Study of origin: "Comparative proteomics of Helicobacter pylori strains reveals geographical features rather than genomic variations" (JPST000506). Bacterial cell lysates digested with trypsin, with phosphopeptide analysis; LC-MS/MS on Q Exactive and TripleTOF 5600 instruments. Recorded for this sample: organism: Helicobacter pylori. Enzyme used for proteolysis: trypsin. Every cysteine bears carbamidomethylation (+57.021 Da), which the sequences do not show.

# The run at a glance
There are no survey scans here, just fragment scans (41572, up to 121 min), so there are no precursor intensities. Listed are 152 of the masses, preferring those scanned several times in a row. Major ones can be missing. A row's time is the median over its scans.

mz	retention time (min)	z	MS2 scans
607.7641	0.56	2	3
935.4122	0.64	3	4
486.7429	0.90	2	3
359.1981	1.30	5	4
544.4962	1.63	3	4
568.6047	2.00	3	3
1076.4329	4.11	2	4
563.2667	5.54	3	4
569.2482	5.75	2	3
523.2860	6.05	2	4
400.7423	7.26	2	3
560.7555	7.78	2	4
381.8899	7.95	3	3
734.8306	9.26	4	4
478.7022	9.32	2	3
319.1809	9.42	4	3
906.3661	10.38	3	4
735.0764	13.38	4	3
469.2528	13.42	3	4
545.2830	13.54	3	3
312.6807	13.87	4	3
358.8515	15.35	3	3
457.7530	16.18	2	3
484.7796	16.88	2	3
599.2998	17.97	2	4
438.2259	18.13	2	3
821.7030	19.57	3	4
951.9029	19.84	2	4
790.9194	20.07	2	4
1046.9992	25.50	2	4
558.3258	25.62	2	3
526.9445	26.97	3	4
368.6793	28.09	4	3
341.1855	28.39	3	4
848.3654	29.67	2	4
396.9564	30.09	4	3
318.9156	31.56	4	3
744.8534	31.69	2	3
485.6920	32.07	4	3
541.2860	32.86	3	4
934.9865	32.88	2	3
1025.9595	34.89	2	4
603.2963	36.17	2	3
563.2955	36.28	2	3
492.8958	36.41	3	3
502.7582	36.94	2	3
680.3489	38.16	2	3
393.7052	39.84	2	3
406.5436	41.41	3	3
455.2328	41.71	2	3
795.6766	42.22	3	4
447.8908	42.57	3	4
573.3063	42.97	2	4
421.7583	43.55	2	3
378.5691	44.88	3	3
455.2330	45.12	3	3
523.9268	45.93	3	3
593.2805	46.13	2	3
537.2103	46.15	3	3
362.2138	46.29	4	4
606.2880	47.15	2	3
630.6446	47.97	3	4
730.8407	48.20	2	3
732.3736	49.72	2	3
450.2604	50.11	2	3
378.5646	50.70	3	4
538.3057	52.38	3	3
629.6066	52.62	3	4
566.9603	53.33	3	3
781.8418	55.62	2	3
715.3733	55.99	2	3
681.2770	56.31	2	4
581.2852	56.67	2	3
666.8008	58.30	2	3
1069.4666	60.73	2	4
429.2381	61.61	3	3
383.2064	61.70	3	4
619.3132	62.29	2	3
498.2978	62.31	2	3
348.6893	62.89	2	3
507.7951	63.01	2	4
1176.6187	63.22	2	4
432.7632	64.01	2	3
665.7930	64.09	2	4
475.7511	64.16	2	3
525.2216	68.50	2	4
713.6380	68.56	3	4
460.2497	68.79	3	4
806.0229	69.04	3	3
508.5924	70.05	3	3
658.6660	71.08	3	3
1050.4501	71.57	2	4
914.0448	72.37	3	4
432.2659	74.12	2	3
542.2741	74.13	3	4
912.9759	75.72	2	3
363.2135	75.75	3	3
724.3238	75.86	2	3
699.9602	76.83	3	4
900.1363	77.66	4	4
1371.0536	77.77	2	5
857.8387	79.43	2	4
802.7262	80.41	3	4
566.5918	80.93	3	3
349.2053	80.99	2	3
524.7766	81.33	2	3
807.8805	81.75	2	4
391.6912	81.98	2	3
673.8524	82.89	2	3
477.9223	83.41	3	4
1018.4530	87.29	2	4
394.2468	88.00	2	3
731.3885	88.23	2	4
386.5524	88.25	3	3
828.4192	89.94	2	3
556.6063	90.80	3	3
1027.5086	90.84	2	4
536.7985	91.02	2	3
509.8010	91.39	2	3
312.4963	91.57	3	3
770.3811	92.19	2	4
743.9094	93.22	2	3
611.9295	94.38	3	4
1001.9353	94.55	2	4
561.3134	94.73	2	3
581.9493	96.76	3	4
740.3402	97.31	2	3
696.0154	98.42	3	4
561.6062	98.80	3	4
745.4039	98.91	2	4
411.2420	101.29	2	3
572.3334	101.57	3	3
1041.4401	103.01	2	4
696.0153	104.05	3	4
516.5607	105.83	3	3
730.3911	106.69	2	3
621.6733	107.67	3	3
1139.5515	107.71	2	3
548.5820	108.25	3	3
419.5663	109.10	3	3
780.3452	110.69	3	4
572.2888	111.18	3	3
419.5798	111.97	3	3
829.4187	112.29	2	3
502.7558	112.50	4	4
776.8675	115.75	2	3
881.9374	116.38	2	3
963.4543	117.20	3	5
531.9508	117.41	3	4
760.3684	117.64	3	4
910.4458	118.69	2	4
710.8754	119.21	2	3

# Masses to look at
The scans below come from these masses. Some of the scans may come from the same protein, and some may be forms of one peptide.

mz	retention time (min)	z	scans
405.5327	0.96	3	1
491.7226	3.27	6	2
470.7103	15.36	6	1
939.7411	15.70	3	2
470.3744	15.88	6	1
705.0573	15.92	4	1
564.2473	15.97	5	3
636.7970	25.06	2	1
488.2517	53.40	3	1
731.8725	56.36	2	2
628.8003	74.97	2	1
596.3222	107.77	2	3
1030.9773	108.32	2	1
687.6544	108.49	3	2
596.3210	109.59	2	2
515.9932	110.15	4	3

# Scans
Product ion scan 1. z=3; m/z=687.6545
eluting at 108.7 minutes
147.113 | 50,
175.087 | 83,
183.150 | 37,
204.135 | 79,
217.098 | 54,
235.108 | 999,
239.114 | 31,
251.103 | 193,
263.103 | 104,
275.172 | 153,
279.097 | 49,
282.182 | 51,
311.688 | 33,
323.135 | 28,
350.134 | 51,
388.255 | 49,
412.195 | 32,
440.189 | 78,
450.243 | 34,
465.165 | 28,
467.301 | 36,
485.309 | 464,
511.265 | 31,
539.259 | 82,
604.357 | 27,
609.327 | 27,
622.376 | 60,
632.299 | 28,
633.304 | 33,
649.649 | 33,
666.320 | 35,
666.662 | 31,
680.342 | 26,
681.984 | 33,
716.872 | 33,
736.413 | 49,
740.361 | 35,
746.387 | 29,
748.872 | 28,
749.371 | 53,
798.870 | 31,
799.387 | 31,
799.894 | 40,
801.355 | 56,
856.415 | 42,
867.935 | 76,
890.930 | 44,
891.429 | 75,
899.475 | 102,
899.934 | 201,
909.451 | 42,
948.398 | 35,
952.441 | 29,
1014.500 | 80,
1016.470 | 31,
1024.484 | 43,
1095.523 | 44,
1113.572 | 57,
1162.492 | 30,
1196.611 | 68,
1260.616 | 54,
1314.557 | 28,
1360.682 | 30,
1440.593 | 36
Peptide call: DFSNTHVM[Oxidation]VDYNHPLAGK (firm, 99%)
Protein: Peptidyl-prolyl cis-trans isomerase (HGK51_05345, A0ABD7CCZ6)
Fragment annotation: 235.108 (a2); 485.309 (y5); 899.934 (y16^2); 251.103 (int. DY-28); 275.172 (y3); 263.103 (b2); 899.475 (y8); 1014.500 (y9); 204.135 (y2); 440.189 (int. SNTH); 867.935 (y16-64^2); 891.429 (y16-17^2); 1196.611 (y11-64); 1113.572 (y10); 801.355 (b7); 1260.616 (y11); 282.182 (int. PLA); 350.134 (b3); 147.113 (y1); 388.255 (y4); 279.097 (int. DY); 736.413 (y7); 890.930 (y16-18^2); 856.415 (y15^2); 666.320 (prec-64^3); 948.398 (b8); 740.361 (y13-17^2); 450.243 (y8^2); 311.688 (y6^2); 681.984 (prec-17^3); 716.872 (y13-64^2); 239.114 (int. TH); 1162.492 (b10); 748.872 (y13^2); 680.342 (y12^2)

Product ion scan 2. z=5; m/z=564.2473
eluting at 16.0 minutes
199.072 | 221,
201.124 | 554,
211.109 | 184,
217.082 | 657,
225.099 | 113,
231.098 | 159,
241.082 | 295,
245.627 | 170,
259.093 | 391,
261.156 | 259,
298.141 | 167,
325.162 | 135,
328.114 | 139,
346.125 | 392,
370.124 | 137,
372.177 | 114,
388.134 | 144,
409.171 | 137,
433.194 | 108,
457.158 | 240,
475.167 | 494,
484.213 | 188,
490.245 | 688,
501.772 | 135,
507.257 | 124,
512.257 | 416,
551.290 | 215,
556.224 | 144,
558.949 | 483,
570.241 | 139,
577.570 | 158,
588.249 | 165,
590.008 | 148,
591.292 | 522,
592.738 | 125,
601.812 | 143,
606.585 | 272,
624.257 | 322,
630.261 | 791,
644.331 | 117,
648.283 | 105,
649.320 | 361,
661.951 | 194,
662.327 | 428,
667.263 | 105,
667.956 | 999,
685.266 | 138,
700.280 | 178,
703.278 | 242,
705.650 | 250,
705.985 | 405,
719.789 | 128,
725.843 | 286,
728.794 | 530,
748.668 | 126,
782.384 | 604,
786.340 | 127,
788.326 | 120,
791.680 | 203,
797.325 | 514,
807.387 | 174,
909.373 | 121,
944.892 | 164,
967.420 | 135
Peptide call: EVSEEEILASHHSGGTGCCGAHGGHGGK (firm, 99%)
Protein: Peptidyl-prolyl cis-trans isomerase (HGK51_05345, A0ABD7CCZ6)
Fragment annotation: 667.956 (y21^3); 630.261 (y20^3); 217.082 (int. SE); 201.124 (a2); 728.794 (y16^2); 797.325 (y17^2); 475.167 (int. SEEE); 512.257 (y6); 705.985 (y22^3 M+1); 346.125 (int. SEE); 259.093 (int. EE); 649.320 (y7); 241.082 (int. EE-18); 606.585 (y19^3); 261.156 (y3); 705.650 (y22^3); 703.278 (b6); 199.072 (int. SE-18); 791.680 (y24^3); 211.109 (b2-18); 298.141 (b3-18); 944.892 (y20^2); 231.098 (int. EE-28); 577.570 (y18^3); 388.134 (int. EEE); 556.224 (b5-18); 328.114 (int. SEE-18); 370.124 (int. EEE-18); 325.162 (y7^2); 719.789 (y16-18^2); 748.668 (y23^3); 909.373 (y19^2); 788.326 (b23^3); 372.177 (int. EEI); 225.099 (int. SH); 433.194 (int. ASHH)

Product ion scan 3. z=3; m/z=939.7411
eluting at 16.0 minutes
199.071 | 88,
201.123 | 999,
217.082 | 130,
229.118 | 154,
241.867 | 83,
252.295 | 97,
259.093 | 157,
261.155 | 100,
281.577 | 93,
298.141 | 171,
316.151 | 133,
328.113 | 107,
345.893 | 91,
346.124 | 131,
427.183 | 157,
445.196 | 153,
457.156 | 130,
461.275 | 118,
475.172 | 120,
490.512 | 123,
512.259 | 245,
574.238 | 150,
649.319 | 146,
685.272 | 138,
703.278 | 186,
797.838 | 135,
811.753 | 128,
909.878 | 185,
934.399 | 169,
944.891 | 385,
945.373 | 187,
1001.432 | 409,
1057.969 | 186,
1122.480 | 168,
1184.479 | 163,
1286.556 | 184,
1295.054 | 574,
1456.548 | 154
The same neutral mass as scan 2, in a different charge state and at about the same time. Recurring here: scan 2's b6, y3, y6, y7 and y20^2.
Peptide call: EVSEEEILASHHSGGTGCCGAHGGHGGK (good, 90%)
Protein: Peptidyl-prolyl cis-trans isomerase (HGK51_05345, A0ABD7CCZ6)
Fragment annotation: 201.123 (a2); 1295.054 (y26^2); 1001.432 (y21^2); 944.891 (y20^2); 512.259 (y6); 1057.969 (y22^2); 703.278 (b6); 1286.556 (y26-17^2); 298.141 (b3-18); 1122.480 (y23^2); 259.093 (int. EE); 427.183 (b4-18); 229.118 (b2); 445.196 (b4); 574.238 (b5); 649.319 (y7); 685.272 (y15^2); 316.151 (b3); 346.124 (int. SEE); 217.082 (int. SE); 328.113 (int. SEE-18); 261.155 (y3); 199.071 (int. SE-18)

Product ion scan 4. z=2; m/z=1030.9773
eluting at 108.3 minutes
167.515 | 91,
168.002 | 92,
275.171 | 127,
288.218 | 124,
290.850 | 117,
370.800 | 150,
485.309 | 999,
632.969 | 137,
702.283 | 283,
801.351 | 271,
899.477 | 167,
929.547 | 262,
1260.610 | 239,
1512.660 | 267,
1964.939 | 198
The same neutral mass as scan 1, in a different charge state and at about the same time. Recurring here: scan 1's b7, y3, y5, y8 and y11.
Peptide call: DFSNTHVM[Oxidation]VDYNHPLAGK (good, 90%)
Protein: Peptidyl-prolyl cis-trans isomerase (HGK51_05345, A0ABD7CCZ6)
Fragment annotation: 485.309 (y5); 702.283 (b6); 801.351 (b7); 1260.610 (y11); 899.477 (y8); 275.171 (y3)

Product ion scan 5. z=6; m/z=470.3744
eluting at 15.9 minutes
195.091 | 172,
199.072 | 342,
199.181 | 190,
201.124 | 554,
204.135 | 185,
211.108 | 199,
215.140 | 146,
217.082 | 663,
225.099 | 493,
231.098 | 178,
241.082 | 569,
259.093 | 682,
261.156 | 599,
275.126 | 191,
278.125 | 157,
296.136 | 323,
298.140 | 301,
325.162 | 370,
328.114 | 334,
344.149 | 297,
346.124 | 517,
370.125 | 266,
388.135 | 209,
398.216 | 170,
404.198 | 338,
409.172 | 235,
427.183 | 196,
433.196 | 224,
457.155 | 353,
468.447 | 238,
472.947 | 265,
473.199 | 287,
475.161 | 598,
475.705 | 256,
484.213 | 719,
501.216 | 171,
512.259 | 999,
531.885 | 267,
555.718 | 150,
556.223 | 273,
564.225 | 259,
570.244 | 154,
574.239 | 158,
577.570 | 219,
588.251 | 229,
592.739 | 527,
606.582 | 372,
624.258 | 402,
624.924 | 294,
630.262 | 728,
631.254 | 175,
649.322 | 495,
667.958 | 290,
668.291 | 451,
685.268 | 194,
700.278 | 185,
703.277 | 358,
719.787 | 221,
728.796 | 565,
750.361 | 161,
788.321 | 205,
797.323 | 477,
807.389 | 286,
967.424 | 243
The same neutral mass as scan 3, at another charge and at about the same time. Shared peaks include scan 3's b5, b6, y3, y6 and y7.
Peptide call: EVSEEEILASHHSGGTGCCGAHGGHGGK (firm, 99%)
Protein: Peptidyl-prolyl cis-trans isomerase (HGK51_05345, A0ABD7CCZ6)
Fragment annotation: 512.259 (y6); 630.262 (y20^3); 261.156 (y3); 728.796 (y16^2); 201.124 (a2); 346.124 (int. SEE); 649.322 (y7); 797.323 (y17^2); 668.291 (y21^3 M+1); 606.582 (y19^3); 325.162 (y7^2); 703.277 (b6); 328.114 (int. SEE-18); 296.136 (int. ASH); 298.140 (b3-18); 667.958 (y21^3); 556.223 (b5-18); 531.885 (y17^3); 370.125 (int. EEE-18); 433.196 (int. ASHH); 719.787 (y16-18^2); 577.570 (y18^3); 388.135 (int. EEE); 211.108 (b2-18); 427.183 (b4-18); 204.135 (y2); 501.216 (int. EEEI); 398.216 (y4); 574.239 (b5); 278.125 (int. ASH-18)

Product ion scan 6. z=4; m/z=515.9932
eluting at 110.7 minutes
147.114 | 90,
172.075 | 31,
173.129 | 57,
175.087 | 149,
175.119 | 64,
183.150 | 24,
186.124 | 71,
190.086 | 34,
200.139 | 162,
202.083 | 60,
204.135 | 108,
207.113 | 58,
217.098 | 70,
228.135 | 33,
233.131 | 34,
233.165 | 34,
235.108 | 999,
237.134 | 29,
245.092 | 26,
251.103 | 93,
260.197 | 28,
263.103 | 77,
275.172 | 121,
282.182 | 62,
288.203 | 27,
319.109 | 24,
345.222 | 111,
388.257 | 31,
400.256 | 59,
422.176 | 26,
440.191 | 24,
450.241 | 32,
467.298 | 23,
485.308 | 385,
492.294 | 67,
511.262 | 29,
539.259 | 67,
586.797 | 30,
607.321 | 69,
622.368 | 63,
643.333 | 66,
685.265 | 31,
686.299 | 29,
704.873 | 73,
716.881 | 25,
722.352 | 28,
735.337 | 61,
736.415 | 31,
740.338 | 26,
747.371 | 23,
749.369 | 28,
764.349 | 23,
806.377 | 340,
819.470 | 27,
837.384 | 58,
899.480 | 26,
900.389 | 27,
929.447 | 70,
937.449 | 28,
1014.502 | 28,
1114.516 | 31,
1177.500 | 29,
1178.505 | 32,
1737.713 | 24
Same neutral mass as scan 1, in a different charge state, but 2 min later. Shared peaks include that scan's y2, y3, y4, y5, y7, y8, y8^2 and y9.
Peptide call: DFSNTHVM[Oxidation]VDYNHPLAGK (firm, 99%)
Protein: Peptidyl-prolyl cis-trans isomerase (HGK51_05345, A0ABD7CCZ6)
Fragment annotation: 235.108 (a2); 485.308 (y5); 275.172 (y3); 204.135 (y2); 147.114 (y1); 263.103 (b2); 186.124 (y2-18); 622.368 (y6); 282.182 (int. PLA); 202.083 (int. SN); 450.241 (y8^2); 685.265 (b6-17); 736.415 (y7); 388.257 (y4); 237.134 (int. HV); 1014.502 (y9); 899.480 (y8); 245.092 (b2-18); 440.191 (int. SNTH)

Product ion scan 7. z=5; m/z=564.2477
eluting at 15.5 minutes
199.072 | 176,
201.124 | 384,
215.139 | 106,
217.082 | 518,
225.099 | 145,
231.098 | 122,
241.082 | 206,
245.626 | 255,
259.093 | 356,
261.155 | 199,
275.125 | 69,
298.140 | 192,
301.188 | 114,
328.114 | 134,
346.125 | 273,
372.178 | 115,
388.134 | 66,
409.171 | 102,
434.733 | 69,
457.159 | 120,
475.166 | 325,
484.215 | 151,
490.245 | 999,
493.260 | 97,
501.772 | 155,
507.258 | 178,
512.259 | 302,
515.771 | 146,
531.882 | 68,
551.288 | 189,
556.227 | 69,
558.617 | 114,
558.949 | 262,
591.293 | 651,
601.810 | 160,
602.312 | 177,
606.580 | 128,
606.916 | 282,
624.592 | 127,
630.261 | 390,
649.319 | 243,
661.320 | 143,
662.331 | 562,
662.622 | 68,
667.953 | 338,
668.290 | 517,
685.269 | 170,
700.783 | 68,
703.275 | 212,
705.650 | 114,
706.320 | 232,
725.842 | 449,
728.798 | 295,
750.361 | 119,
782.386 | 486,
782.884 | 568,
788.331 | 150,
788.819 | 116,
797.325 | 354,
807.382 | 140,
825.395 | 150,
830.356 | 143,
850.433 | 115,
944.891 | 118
Same neutral mass as scan 5, at another charge and at about the same time. The peaks in common include scan 5's y6, y7, y16^2, y17^2, y17^3, y19^3, y20^3 and y21^3.
Peptide call: EVSEEEILASHHSGGTGCCGAHGGHGGK (good, 90%)
Protein: Peptidyl-prolyl cis-trans isomerase (HGK51_05345, A0ABD7CCZ6)
Fragment annotation: 668.290 (y21^3 M+1); 630.261 (y20^3); 201.124 (a2); 797.325 (y17^2); 667.953 (y21^3); 475.166 (int. SEEE); 512.259 (y6); 728.798 (y16^2); 346.125 (int. SEE); 649.319 (y7); 703.275 (b6); 261.155 (y3); 298.140 (b3-18); 685.269 (y15^2); 788.331 (b23^3); 328.114 (int. SEE-18); 606.580 (y19^3); 944.891 (y20^2); 788.819 (y17-17^2); 372.178 (int. EEI); 705.650 (y22^3); 556.227 (b5-18); 531.882 (y17^3); 388.134 (int. EEE)

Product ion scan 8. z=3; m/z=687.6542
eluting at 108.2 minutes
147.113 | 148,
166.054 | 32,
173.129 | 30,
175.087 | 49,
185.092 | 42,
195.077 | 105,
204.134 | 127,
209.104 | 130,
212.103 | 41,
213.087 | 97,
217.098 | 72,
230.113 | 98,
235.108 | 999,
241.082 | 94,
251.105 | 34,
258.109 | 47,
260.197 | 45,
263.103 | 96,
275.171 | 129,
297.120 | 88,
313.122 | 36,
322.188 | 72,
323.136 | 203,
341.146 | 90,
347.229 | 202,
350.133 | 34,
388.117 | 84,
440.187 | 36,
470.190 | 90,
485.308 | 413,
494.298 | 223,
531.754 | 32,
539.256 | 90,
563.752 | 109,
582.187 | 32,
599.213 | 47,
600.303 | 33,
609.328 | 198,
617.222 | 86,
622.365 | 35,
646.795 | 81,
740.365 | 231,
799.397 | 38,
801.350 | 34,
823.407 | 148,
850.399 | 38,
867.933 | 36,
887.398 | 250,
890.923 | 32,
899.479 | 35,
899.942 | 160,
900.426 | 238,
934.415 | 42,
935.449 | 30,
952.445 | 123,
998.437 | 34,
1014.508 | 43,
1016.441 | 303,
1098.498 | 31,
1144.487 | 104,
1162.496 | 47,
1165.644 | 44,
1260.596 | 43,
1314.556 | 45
Same neutral mass as scan 4, at another charge and at about the same time. The peaks in common include that scan's b7, y3, y5, y8 and y11.
Peptide call: DFSNTHVM[Oxidation]VDYNHPLAGK (firm, 99%)
Protein: Peptidyl-prolyl cis-trans isomerase (HGK51_05345, A0ABD7CCZ6)
Fragment annotation: 235.108 (a2); 485.308 (y5); 740.365 (y13-17^2); 899.942 (y16^2); 147.113 (y1); 275.171 (y3); 204.134 (y2); 1144.487 (b10-18); 263.103 (b2); 1162.496 (b10); 1260.596 (y11); 1014.508 (y9); 799.397 (y14^2); 440.187 (int. SNTH); 867.933 (y16-64^2); 622.365 (y6); 899.479 (y8); 801.350 (b7); 350.133 (b3); 890.923 (y16-18^2)
Probable co-eluting peptide: ETQEM[Oxidation]MDFSIK/2 at m/z 687.80, with 260.197 (y2); 347.229 (y3); 494.298 (y4); 609.328 (y5); 887.398 (y7); 1016.441 (y8)

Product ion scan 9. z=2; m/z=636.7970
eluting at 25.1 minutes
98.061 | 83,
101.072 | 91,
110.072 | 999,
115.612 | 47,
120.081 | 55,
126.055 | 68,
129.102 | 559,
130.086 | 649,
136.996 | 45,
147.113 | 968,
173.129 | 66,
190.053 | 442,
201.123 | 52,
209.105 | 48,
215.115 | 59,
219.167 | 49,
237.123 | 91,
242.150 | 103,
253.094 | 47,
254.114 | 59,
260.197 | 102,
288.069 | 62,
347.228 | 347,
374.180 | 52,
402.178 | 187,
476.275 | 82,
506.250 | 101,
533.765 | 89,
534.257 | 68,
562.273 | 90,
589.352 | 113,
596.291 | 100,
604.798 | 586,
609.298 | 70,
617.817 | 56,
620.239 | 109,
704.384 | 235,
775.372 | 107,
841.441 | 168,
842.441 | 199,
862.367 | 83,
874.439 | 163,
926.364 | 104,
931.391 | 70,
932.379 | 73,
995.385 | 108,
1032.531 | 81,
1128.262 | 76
Peptide call: [Acetyl]-M[Oxidation]QNHDLESIK (firm, 99%)
Protein: a variant or close relative of Peptidyl-prolyl cis-trans isomerase (HGK51_05345, A0ABD7CCZ6)
Fragment annotation: 110.072 (imm. H); 147.113 (y1); 130.086 (y1-17); 604.798 (prec-64^2); 129.102 (y1-18); 190.053 (b1); 347.228 (y3); 704.384 (y6); 841.441 (y7); 589.352 (y5); 620.239 (b5-64); 995.385 (b8-18); 926.364 (b7); 260.197 (y2); 101.072 (imm. Q); 533.765 (y9-17^2); 862.367 (b7-64); 476.275 (y4); 173.129 (int. SI-28); 254.114 (b2-64); 201.123 (int. SI); 253.094 (int. HD)

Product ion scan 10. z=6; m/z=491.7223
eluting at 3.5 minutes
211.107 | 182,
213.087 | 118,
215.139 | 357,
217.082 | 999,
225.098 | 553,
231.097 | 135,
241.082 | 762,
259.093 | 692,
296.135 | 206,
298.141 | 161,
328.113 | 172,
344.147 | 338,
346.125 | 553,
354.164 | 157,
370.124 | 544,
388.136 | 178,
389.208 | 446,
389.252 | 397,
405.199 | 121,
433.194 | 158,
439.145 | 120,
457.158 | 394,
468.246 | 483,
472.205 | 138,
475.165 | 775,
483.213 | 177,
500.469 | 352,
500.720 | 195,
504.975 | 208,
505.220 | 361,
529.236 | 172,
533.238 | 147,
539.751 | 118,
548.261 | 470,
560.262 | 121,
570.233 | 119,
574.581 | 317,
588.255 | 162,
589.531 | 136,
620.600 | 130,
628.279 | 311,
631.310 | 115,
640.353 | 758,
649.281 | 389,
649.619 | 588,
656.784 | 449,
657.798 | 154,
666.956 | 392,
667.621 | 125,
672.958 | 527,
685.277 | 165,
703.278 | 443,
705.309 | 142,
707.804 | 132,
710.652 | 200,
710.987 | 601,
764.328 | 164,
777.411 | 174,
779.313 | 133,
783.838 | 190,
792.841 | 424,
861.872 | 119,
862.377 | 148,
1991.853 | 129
Relative to scan 5, this peptide measures about 128.09 Da heavier. The peaks in common include scan 5's b6. Shifted by that mass, divided by the ion's charge: scan 5's y3 to 389.252 (y4 here), y6 to 640.353 (y7 here), y7 to 777.411 (y8 here), y7^2 to 389.208 (y8^2 here), y16^2 to 792.841 (y17^2 here).
Peptide call: EVSEEEILASHHSGGTGCCGAHGGHGGKK (good, 90%)
Protein: Peptidyl-prolyl cis-trans isomerase (HGK51_05345, A0ABD7CCZ6)
Fragment annotation: 475.165 (int. SEEE); 640.353 (y7); 649.619 (y20^3 M+1); 346.125 (int. SEE); 370.124 (int. EEE-18); 672.958 (y21^3); 389.208 (y8^2); 703.278 (b6); 792.841 (y17^2); 389.252 (y4); 649.281 (y20^3); 574.581 (y18^3); 296.135 (int. ASH); 710.652 (y22^3); 783.838 (y17-18^2); 211.107 (b2-18); 388.136 (int. EEE); 777.411 (y8); 328.113 (int. SEE-18); 298.141 (b3-18); 433.194 (int. ASHH)

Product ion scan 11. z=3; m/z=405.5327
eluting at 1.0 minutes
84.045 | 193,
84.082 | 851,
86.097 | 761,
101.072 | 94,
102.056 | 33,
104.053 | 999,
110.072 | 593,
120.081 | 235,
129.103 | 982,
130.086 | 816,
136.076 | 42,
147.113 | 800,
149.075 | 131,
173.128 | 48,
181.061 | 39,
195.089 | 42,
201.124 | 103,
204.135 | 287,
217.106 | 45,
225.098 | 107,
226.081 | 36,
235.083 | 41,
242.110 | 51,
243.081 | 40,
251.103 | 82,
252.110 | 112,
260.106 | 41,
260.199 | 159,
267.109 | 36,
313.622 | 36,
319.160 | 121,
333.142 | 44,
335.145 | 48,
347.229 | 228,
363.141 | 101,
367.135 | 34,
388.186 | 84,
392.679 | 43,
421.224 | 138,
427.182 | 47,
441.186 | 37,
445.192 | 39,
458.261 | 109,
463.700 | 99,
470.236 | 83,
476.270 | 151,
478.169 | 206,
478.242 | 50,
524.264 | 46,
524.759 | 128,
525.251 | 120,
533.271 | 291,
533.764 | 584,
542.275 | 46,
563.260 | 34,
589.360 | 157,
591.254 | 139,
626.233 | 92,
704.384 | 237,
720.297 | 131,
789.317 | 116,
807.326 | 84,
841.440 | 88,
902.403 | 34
Relative to scan 9, the neutral mass is about 58.00 Da lighter. Shared peaks include that scan's y1, y2, y3, y4, y5, y6 and y7.
Peptide call: MQNHDLESIK (firm, 99%)
Protein: a variant or close relative of Peptidyl-prolyl cis-trans isomerase (HGK51_05345, A0ABD7CCZ6)
Fragment annotation: 104.053 (imm. M); 129.103 (y1-18); 84.082 (imm. K-17); 130.086 (y1-17); 147.113 (y1); 86.097 (imm. L/I); 110.072 (imm. H); 533.764 (y9-17^2); 533.271 (y9-18^2); 704.384 (y6); 347.229 (y3); 84.045 (imm. E-18); 260.199 (y2); 589.360 (y5); 476.270 (y4); 421.224 (y7^2); 252.110 (int. NH); 458.261 (y4-18); 201.124 (int. SI); 101.072 (imm. Q); 626.233 (b5); 841.440 (y7); 478.242 (y8^2); 173.128 (int. SI-28); 542.275 (y9^2); 260.106 (b2); 243.081 (b2-17); 445.192 (int. DLES); 313.622 (b5^2); 367.135 (int. NHD); 102.056 (imm. E)

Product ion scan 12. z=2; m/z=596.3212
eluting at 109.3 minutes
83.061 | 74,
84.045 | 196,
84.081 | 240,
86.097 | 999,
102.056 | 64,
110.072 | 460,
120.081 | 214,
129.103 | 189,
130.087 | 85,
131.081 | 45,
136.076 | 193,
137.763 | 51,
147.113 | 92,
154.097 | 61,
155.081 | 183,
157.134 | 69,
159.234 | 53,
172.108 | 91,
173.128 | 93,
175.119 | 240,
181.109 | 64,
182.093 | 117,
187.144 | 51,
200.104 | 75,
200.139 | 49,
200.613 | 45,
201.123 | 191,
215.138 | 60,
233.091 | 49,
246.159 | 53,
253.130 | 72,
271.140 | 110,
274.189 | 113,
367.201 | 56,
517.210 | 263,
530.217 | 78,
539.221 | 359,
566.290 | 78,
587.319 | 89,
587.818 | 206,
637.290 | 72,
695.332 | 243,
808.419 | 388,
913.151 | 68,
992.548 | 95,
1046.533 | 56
Peptide call: QAALIEYEVR (firm, 99%)
Protein: Peptidyl-prolyl cis-trans isomerase (HGK51_05345, A0ABD7CCZ6)
Fragment annotation: 86.097 (imm. L/I); 808.419 (y6); 695.332 (y5); 175.119 (y1); 587.818 (prec-17^2); 84.045 (imm. E-18); 136.076 (imm. Y); 182.093 (b2-18); 274.189 (y2); 271.140 (b3); 992.548 (y8); 172.108 (a2); 587.319 (prec-18^2); 566.290 (y4); 200.104 (b2); 253.130 (b3-18); 102.056 (imm. E); 367.201 (b4-17); 1046.533 (y9-17)

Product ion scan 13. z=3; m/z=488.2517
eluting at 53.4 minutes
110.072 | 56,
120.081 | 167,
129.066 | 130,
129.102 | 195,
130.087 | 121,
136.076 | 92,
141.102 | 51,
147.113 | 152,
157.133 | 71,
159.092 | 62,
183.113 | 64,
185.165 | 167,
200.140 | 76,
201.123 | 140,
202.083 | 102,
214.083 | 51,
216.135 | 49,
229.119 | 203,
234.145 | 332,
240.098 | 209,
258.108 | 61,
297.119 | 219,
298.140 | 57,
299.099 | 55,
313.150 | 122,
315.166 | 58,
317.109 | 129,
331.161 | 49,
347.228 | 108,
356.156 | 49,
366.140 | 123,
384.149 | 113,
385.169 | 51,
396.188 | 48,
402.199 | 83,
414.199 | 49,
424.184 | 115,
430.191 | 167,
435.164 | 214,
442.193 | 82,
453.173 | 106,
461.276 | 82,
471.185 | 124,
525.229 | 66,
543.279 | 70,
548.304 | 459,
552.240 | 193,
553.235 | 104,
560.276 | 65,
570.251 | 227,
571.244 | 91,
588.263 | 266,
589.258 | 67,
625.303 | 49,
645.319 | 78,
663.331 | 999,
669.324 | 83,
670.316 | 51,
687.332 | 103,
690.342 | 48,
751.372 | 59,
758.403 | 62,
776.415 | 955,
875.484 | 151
Peptide call: EQGSSVVLDSNISK (firm, 99%)
Protein: Peptidyl-prolyl cis-trans isomerase (HGK51_05345, A0ABD7CCZ6)
Fragment annotation: 663.331 (y6); 776.415 (y7); 548.304 (y5); 234.145 (y2); 588.263 (b6); 570.251 (b6-18); 297.119 (b3-18); 240.098 (b2-18); 229.119 (int. LD); 129.102 (y1-18); 430.191 (int. LDSN); 147.113 (y1); 875.484 (y8); 201.123 (int. IS); 317.109 (int. DSN); 471.185 (b5-18); 130.087 (y1-17); 384.149 (b4-18); 347.228 (y3); 687.332 (b7); 202.083 (int. SN); 669.324 (b7-18); 402.199 (int. SNIS); 461.276 (y4); 645.319 (y6-18); 183.113 (int. IS-18); 758.403 (y7-18); 258.108 (b2); 315.166 (int. SNI); 299.099 (int. DSN-18); 216.135 (y2-18); 331.161 (int. GSSV)

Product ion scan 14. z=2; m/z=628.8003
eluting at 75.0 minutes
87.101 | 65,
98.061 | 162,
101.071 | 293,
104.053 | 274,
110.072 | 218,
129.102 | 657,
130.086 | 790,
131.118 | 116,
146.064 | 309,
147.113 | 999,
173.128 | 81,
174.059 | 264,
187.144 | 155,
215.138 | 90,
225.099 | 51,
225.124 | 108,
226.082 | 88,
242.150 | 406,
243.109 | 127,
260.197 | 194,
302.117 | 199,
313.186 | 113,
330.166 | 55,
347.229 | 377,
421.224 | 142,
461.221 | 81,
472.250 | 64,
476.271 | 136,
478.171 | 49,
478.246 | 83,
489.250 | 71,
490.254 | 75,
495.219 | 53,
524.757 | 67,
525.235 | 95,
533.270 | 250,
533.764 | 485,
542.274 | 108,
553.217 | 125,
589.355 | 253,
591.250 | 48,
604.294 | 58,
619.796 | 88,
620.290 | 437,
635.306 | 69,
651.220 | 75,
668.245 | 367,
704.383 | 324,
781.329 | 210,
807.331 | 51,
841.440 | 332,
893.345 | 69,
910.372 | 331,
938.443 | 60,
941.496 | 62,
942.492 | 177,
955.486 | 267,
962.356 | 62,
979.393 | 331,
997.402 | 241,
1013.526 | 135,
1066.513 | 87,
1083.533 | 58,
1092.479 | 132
Relative to scan 9, the neutral mass is about 15.99 Da lighter. Recurring here: scan 9's y1, y2, y3, y4, y5, y6 and y7. Moved by the same mass: scan 9's b1 to 174.059, b7 to 910.372.
Peptide call: [Acetyl]-MQNHDLESIK (firm, 99%)
Protein: a variant or close relative of Peptidyl-prolyl cis-trans isomerase (HGK51_05345, A0ABD7CCZ6)
Fragment annotation: 147.113 (y1); 130.086 (y1-17); 129.102 (y1-18); 533.764 (y9-17^2); 620.290 (prec-17^2); 347.229 (y3); 668.245 (b5); 841.440 (y7); 910.372 (b7); 979.393 (b8-18); 704.383 (y6); 146.064 (a1); 101.071 (imm. Q); 104.053 (imm. M); 955.486 (y8); 174.059 (b1); 589.355 (y5); 533.270 (y9-18^2); 997.402 (b8); 110.072 (imm. H); 781.329 (b6); 302.117 (b2); 260.197 (y2); 421.224 (y7^2); 476.271 (y4); 1092.479 (b9-18); 243.109 (int. QN); 553.217 (b4); 542.274 (y9^2); 619.796 (prec-18^2); 1066.513 (y9-17); 478.246 (y8^2); 651.220 (b5-17); 893.345 (b7-17); 1083.533 (y9); 330.166 (int. LES); 495.219 (int. HDLE)

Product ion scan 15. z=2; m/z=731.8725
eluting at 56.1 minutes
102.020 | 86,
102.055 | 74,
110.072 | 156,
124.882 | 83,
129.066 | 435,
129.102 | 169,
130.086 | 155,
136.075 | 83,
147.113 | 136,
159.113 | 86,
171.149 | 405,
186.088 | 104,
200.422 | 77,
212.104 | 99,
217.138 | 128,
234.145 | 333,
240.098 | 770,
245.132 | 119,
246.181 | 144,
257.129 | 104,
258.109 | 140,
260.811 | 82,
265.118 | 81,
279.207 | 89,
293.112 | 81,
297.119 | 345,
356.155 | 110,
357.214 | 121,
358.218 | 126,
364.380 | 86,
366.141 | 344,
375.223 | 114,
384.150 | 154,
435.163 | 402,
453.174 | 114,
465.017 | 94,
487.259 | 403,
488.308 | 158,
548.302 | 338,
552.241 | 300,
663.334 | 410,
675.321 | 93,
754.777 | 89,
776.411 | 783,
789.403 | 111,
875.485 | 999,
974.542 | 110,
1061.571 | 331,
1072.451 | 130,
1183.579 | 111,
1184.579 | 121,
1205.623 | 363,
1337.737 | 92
Same neutral mass as scan 13, in a different charge state, but 3 min later. The peaks in common include scan 13's b2, y1, y2, y5, y6, y7 and y8.
Peptide call: EQGSSVVLDSNISK (firm, 99%)
Protein: Peptidyl-prolyl cis-trans isomerase (HGK51_05345, A0ABD7CCZ6)
Fragment annotation: 875.485 (y8); 776.411 (y7); 240.098 (b2-18); 663.334 (y6); 1205.623 (y12); 297.119 (b3-18); 548.302 (y5); 234.145 (y2); 1061.571 (y10); 129.102 (y1-18); 130.086 (y1-17); 384.150 (b4-18); 258.109 (b2); 147.113 (y1); 974.542 (y9); 186.088 (int. QG); 102.055 (a1)

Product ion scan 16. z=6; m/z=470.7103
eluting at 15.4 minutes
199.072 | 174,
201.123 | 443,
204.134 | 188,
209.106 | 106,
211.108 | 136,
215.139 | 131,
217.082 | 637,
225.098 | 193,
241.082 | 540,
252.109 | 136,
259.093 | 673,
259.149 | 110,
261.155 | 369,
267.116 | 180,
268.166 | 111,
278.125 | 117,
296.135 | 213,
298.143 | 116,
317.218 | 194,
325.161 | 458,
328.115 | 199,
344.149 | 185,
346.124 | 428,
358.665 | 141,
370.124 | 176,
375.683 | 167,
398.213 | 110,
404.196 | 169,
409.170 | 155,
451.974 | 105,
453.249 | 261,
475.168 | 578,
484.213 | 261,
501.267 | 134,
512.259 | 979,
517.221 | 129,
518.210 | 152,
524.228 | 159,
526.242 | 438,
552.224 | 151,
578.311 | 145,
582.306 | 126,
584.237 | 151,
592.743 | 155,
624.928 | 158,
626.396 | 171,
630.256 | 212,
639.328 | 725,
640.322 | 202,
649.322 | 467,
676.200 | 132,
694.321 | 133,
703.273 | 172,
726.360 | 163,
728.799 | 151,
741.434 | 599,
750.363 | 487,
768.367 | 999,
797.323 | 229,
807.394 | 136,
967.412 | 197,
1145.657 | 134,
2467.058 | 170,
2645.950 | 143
Peptide call: EVSEEEILASHHSGGTGCCGAHGGHGGK with an M+2 precursor (good, 90%)
Protein: Peptidyl-prolyl cis-trans isomerase (HGK51_05345, A0ABD7CCZ6)
Fragment annotation: 512.259 (y6); 475.168 (int. SEEE); 649.322 (y7); 325.161 (y7^2); 201.123 (a2); 346.124 (int. SEE); 261.155 (y3); 797.323 (y17^2); 296.135 (int. ASH); 630.256 (y20^3); 328.115 (int. SEE-18); 204.134 (y2); 703.273 (b6); 728.799 (y16^2); 211.108 (b2-18); 252.109 (int. HGG); 278.125 (int. ASH-18); 298.143 (b3-18); 398.213 (y4)

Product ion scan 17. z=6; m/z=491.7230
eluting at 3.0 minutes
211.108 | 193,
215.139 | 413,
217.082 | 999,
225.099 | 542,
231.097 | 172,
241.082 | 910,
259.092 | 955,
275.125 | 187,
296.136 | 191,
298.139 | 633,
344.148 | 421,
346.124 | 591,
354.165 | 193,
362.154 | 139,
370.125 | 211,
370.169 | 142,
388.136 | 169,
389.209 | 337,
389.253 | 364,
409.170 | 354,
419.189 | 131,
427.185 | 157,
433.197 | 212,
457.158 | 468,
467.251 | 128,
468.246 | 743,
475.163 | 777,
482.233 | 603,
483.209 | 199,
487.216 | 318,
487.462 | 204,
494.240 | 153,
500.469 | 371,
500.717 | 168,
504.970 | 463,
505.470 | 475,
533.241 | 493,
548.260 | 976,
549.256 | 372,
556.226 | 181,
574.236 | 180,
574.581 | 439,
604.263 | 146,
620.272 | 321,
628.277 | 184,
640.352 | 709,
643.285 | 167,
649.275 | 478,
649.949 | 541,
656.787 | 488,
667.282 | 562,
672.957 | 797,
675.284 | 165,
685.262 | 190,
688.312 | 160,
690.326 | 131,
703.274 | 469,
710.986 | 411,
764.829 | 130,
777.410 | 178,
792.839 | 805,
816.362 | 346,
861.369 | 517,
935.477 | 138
Same precursor as scan 10. Shared peaks include scan 10's y4, y7, y8, y8^2, y17^2, y18^3, y20^3 and y21^3.
Peptide call: EVSEEEILASHHSGGTGCCGAHGGHGGKK (good, 90%)
Protein: Peptidyl-prolyl cis-trans isomerase (HGK51_05345, A0ABD7CCZ6)
Fragment annotation: 792.839 (y17^2); 672.957 (y21^3); 475.163 (int. SEEE); 640.352 (y7); 298.139 (b3-18); 346.124 (int. SEE); 861.369 (y18^2); 649.275 (y20^3); 703.274 (b6); 574.581 (y18^3); 344.148 (int. SHH-18); 389.253 (y4); 816.362 (b7); 389.209 (y8^2); 620.272 (y19^3); 433.197 (int. ASHH); 370.125 (int. EEE-18); 211.108 (b2-18); 296.136 (int. ASH); 685.262 (b6-18); 556.226 (b5-18); 574.236 (b5); 777.410 (y8); 388.136 (int. EEE); 675.284 (a6); 427.185 (b4-18); 362.154 (int. SHH)

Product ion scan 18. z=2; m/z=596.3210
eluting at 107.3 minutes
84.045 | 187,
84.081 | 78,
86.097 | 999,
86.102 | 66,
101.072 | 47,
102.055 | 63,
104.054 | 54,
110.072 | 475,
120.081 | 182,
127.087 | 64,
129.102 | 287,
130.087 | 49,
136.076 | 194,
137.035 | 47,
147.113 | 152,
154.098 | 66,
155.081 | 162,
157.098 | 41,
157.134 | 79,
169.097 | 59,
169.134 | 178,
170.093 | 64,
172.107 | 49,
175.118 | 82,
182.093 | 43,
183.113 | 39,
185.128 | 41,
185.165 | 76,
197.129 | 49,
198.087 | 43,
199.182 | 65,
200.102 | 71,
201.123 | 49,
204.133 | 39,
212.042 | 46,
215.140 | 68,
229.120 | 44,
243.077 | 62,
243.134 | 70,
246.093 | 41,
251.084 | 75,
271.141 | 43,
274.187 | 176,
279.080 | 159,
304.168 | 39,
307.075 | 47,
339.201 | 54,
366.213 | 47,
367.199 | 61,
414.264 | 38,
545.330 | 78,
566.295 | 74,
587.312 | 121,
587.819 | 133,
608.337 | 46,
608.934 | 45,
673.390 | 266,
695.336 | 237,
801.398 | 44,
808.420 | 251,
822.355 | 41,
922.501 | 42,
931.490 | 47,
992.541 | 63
Same precursor as scan 12, but 2 min earlier. Recurring here: scan 12's b2, b3, y1, y2, y4, y5, y6 and y8.
Peptide call: QAALIEYEVR (firm, 99%)
Protein: Peptidyl-prolyl cis-trans isomerase (HGK51_05345, A0ABD7CCZ6)
Fragment annotation: 86.097 (imm. L/I); 808.420 (y6); 695.336 (y5); 136.076 (imm. Y); 84.045 (imm. E-18); 274.187 (y2); 587.819 (prec-18^2 M+1); 587.312 (prec-18^2); 175.118 (y1); 157.134 (int. AL-28); 566.295 (y4); 200.102 (b2); 243.134 (int. IE); 215.140 (int. IE-28); 992.541 (y8); 102.055 (imm. E); 367.199 (b4-17); 201.123 (int. EV-28); 172.107 (a2); 366.213 (b4-18); 101.072 (a1); 608.337 (b6-18); 229.120 (int. EV); 182.093 (b2-18); 271.141 (b3); 185.128 (int. AL)

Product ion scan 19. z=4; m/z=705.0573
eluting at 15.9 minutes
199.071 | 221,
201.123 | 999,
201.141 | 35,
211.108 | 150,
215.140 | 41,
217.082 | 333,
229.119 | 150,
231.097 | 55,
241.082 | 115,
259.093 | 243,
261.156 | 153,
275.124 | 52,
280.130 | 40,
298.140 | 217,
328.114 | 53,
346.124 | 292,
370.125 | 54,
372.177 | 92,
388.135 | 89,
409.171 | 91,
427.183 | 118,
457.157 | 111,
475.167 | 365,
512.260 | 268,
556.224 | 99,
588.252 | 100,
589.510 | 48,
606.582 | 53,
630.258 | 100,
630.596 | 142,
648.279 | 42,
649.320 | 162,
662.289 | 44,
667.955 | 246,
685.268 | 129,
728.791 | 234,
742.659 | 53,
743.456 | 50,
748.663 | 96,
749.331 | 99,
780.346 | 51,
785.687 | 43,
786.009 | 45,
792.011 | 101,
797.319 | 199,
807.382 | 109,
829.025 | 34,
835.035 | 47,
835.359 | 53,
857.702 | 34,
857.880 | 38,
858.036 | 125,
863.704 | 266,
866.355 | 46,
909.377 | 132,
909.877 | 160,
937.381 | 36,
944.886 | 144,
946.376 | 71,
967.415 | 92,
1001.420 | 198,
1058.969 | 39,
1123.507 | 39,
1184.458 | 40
The same neutral mass as scan 2, in a different charge state and at about the same time. Shared peaks include that scan's y16^2, y17^2, y19^2, y19^3, y20^2, y20^3, y21^3 and y23^3.
Peptide call: EVSEEEILASHHSGGTGCCGAHGGHGGK (good, 90%)
Protein: Peptidyl-prolyl cis-trans isomerase (HGK51_05345, A0ABD7CCZ6)
Fragment annotation: 201.123 (a2); 475.167 (int. SEEE); 217.082 (int. SE); 346.124 (int. SEE); 512.260 (y6); 863.704 (y26^3); 667.955 (y21^3); 259.093 (int. EE); 728.791 (y16^2); 199.071 (int. SE-18); 298.140 (b3-18); 797.319 (y17^2); 1001.420 (y21^2); 649.320 (y7); 909.877 (y19^2 M+1); 261.156 (y3); 211.108 (b2-18); 229.119 (b2); 944.886 (y20^2); 630.596 (y20^3 M+1); 909.377 (y19^2); 685.268 (y15^2); 427.183 (b4-18); 241.082 (int. EE-18); 630.258 (y20^3); 556.224 (b5-18); 748.663 (y23^3); 372.177 (int. EEI); 388.135 (int. EEE); 231.097 (int. EE-28); 370.125 (int. EEE-18); 328.114 (int. SEE-18); 606.582 (y19^3); 275.124 (int. HH)

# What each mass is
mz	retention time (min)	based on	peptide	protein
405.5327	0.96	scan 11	MQNHDLESIK	a variant or close relative of Peptidyl-prolyl cis-trans isomerase (A0ABD7CCZ6)
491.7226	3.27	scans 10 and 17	EVSEEEILASHHSGGTGCCGAHGGHGGKK	Peptidyl-prolyl cis-trans isomerase (A0ABD7CCZ6)
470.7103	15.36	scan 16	EVSEEEILASHHSGGTGCCGAHGGHGGK with an M+2 precursor	Peptidyl-prolyl cis-trans isomerase (A0ABD7CCZ6)
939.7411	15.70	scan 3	EVSEEEILASHHSGGTGCCGAHGGHGGK	Peptidyl-prolyl cis-trans isomerase (A0ABD7CCZ6)
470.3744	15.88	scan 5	EVSEEEILASHHSGGTGCCGAHGGHGGK	Peptidyl-prolyl cis-trans isomerase (A0ABD7CCZ6)
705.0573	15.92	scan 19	EVSEEEILASHHSGGTGCCGAHGGHGGK	Peptidyl-prolyl cis-trans isomerase (A0ABD7CCZ6)
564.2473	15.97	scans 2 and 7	EVSEEEILASHHSGGTGCCGAHGGHGGK	Peptidyl-prolyl cis-trans isomerase (A0ABD7CCZ6)
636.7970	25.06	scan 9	[Acetyl]-M[Oxidation]QNHDLESIK	a variant or close relative of Peptidyl-prolyl cis-trans isomerase (A0ABD7CCZ6)
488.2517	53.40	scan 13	EQGSSVVLDSNISK	Peptidyl-prolyl cis-trans isomerase (A0ABD7CCZ6)
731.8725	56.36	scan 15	EQGSSVVLDSNISK	Peptidyl-prolyl cis-trans isomerase (A0ABD7CCZ6)
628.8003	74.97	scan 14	[Acetyl]-MQNHDLESIK	a variant or close relative of Peptidyl-prolyl cis-trans isomerase (A0ABD7CCZ6)
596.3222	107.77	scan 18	QAALIEYEVR	Peptidyl-prolyl cis-trans isomerase (A0ABD7CCZ6)
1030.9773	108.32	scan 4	DFSNTHVM[Oxidation]VDYNHPLAGK	Peptidyl-prolyl cis-trans isomerase (A0ABD7CCZ6)
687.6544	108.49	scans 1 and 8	DFSNTHVM[Oxidation]VDYNHPLAGK	Peptidyl-prolyl cis-trans isomerase (A0ABD7CCZ6)
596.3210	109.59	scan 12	QAALIEYEVR	Peptidyl-prolyl cis-trans isomerase (A0ABD7CCZ6)
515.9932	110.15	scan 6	DFSNTHVM[Oxidation]VDYNHPLAGK	Peptidyl-prolyl cis-trans isomerase (A0ABD7CCZ6)

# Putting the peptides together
- Scans 1, 2, 3, 4, 5, 6, 7, 8, 9, 10, 11, 12, 13, 14, 15, 16, 17, 18 and 19: 6 peptides of Peptidyl-prolyl cis-trans isomerase (HGK51_05345, A0ABD7CCZ6) or of its close relatives.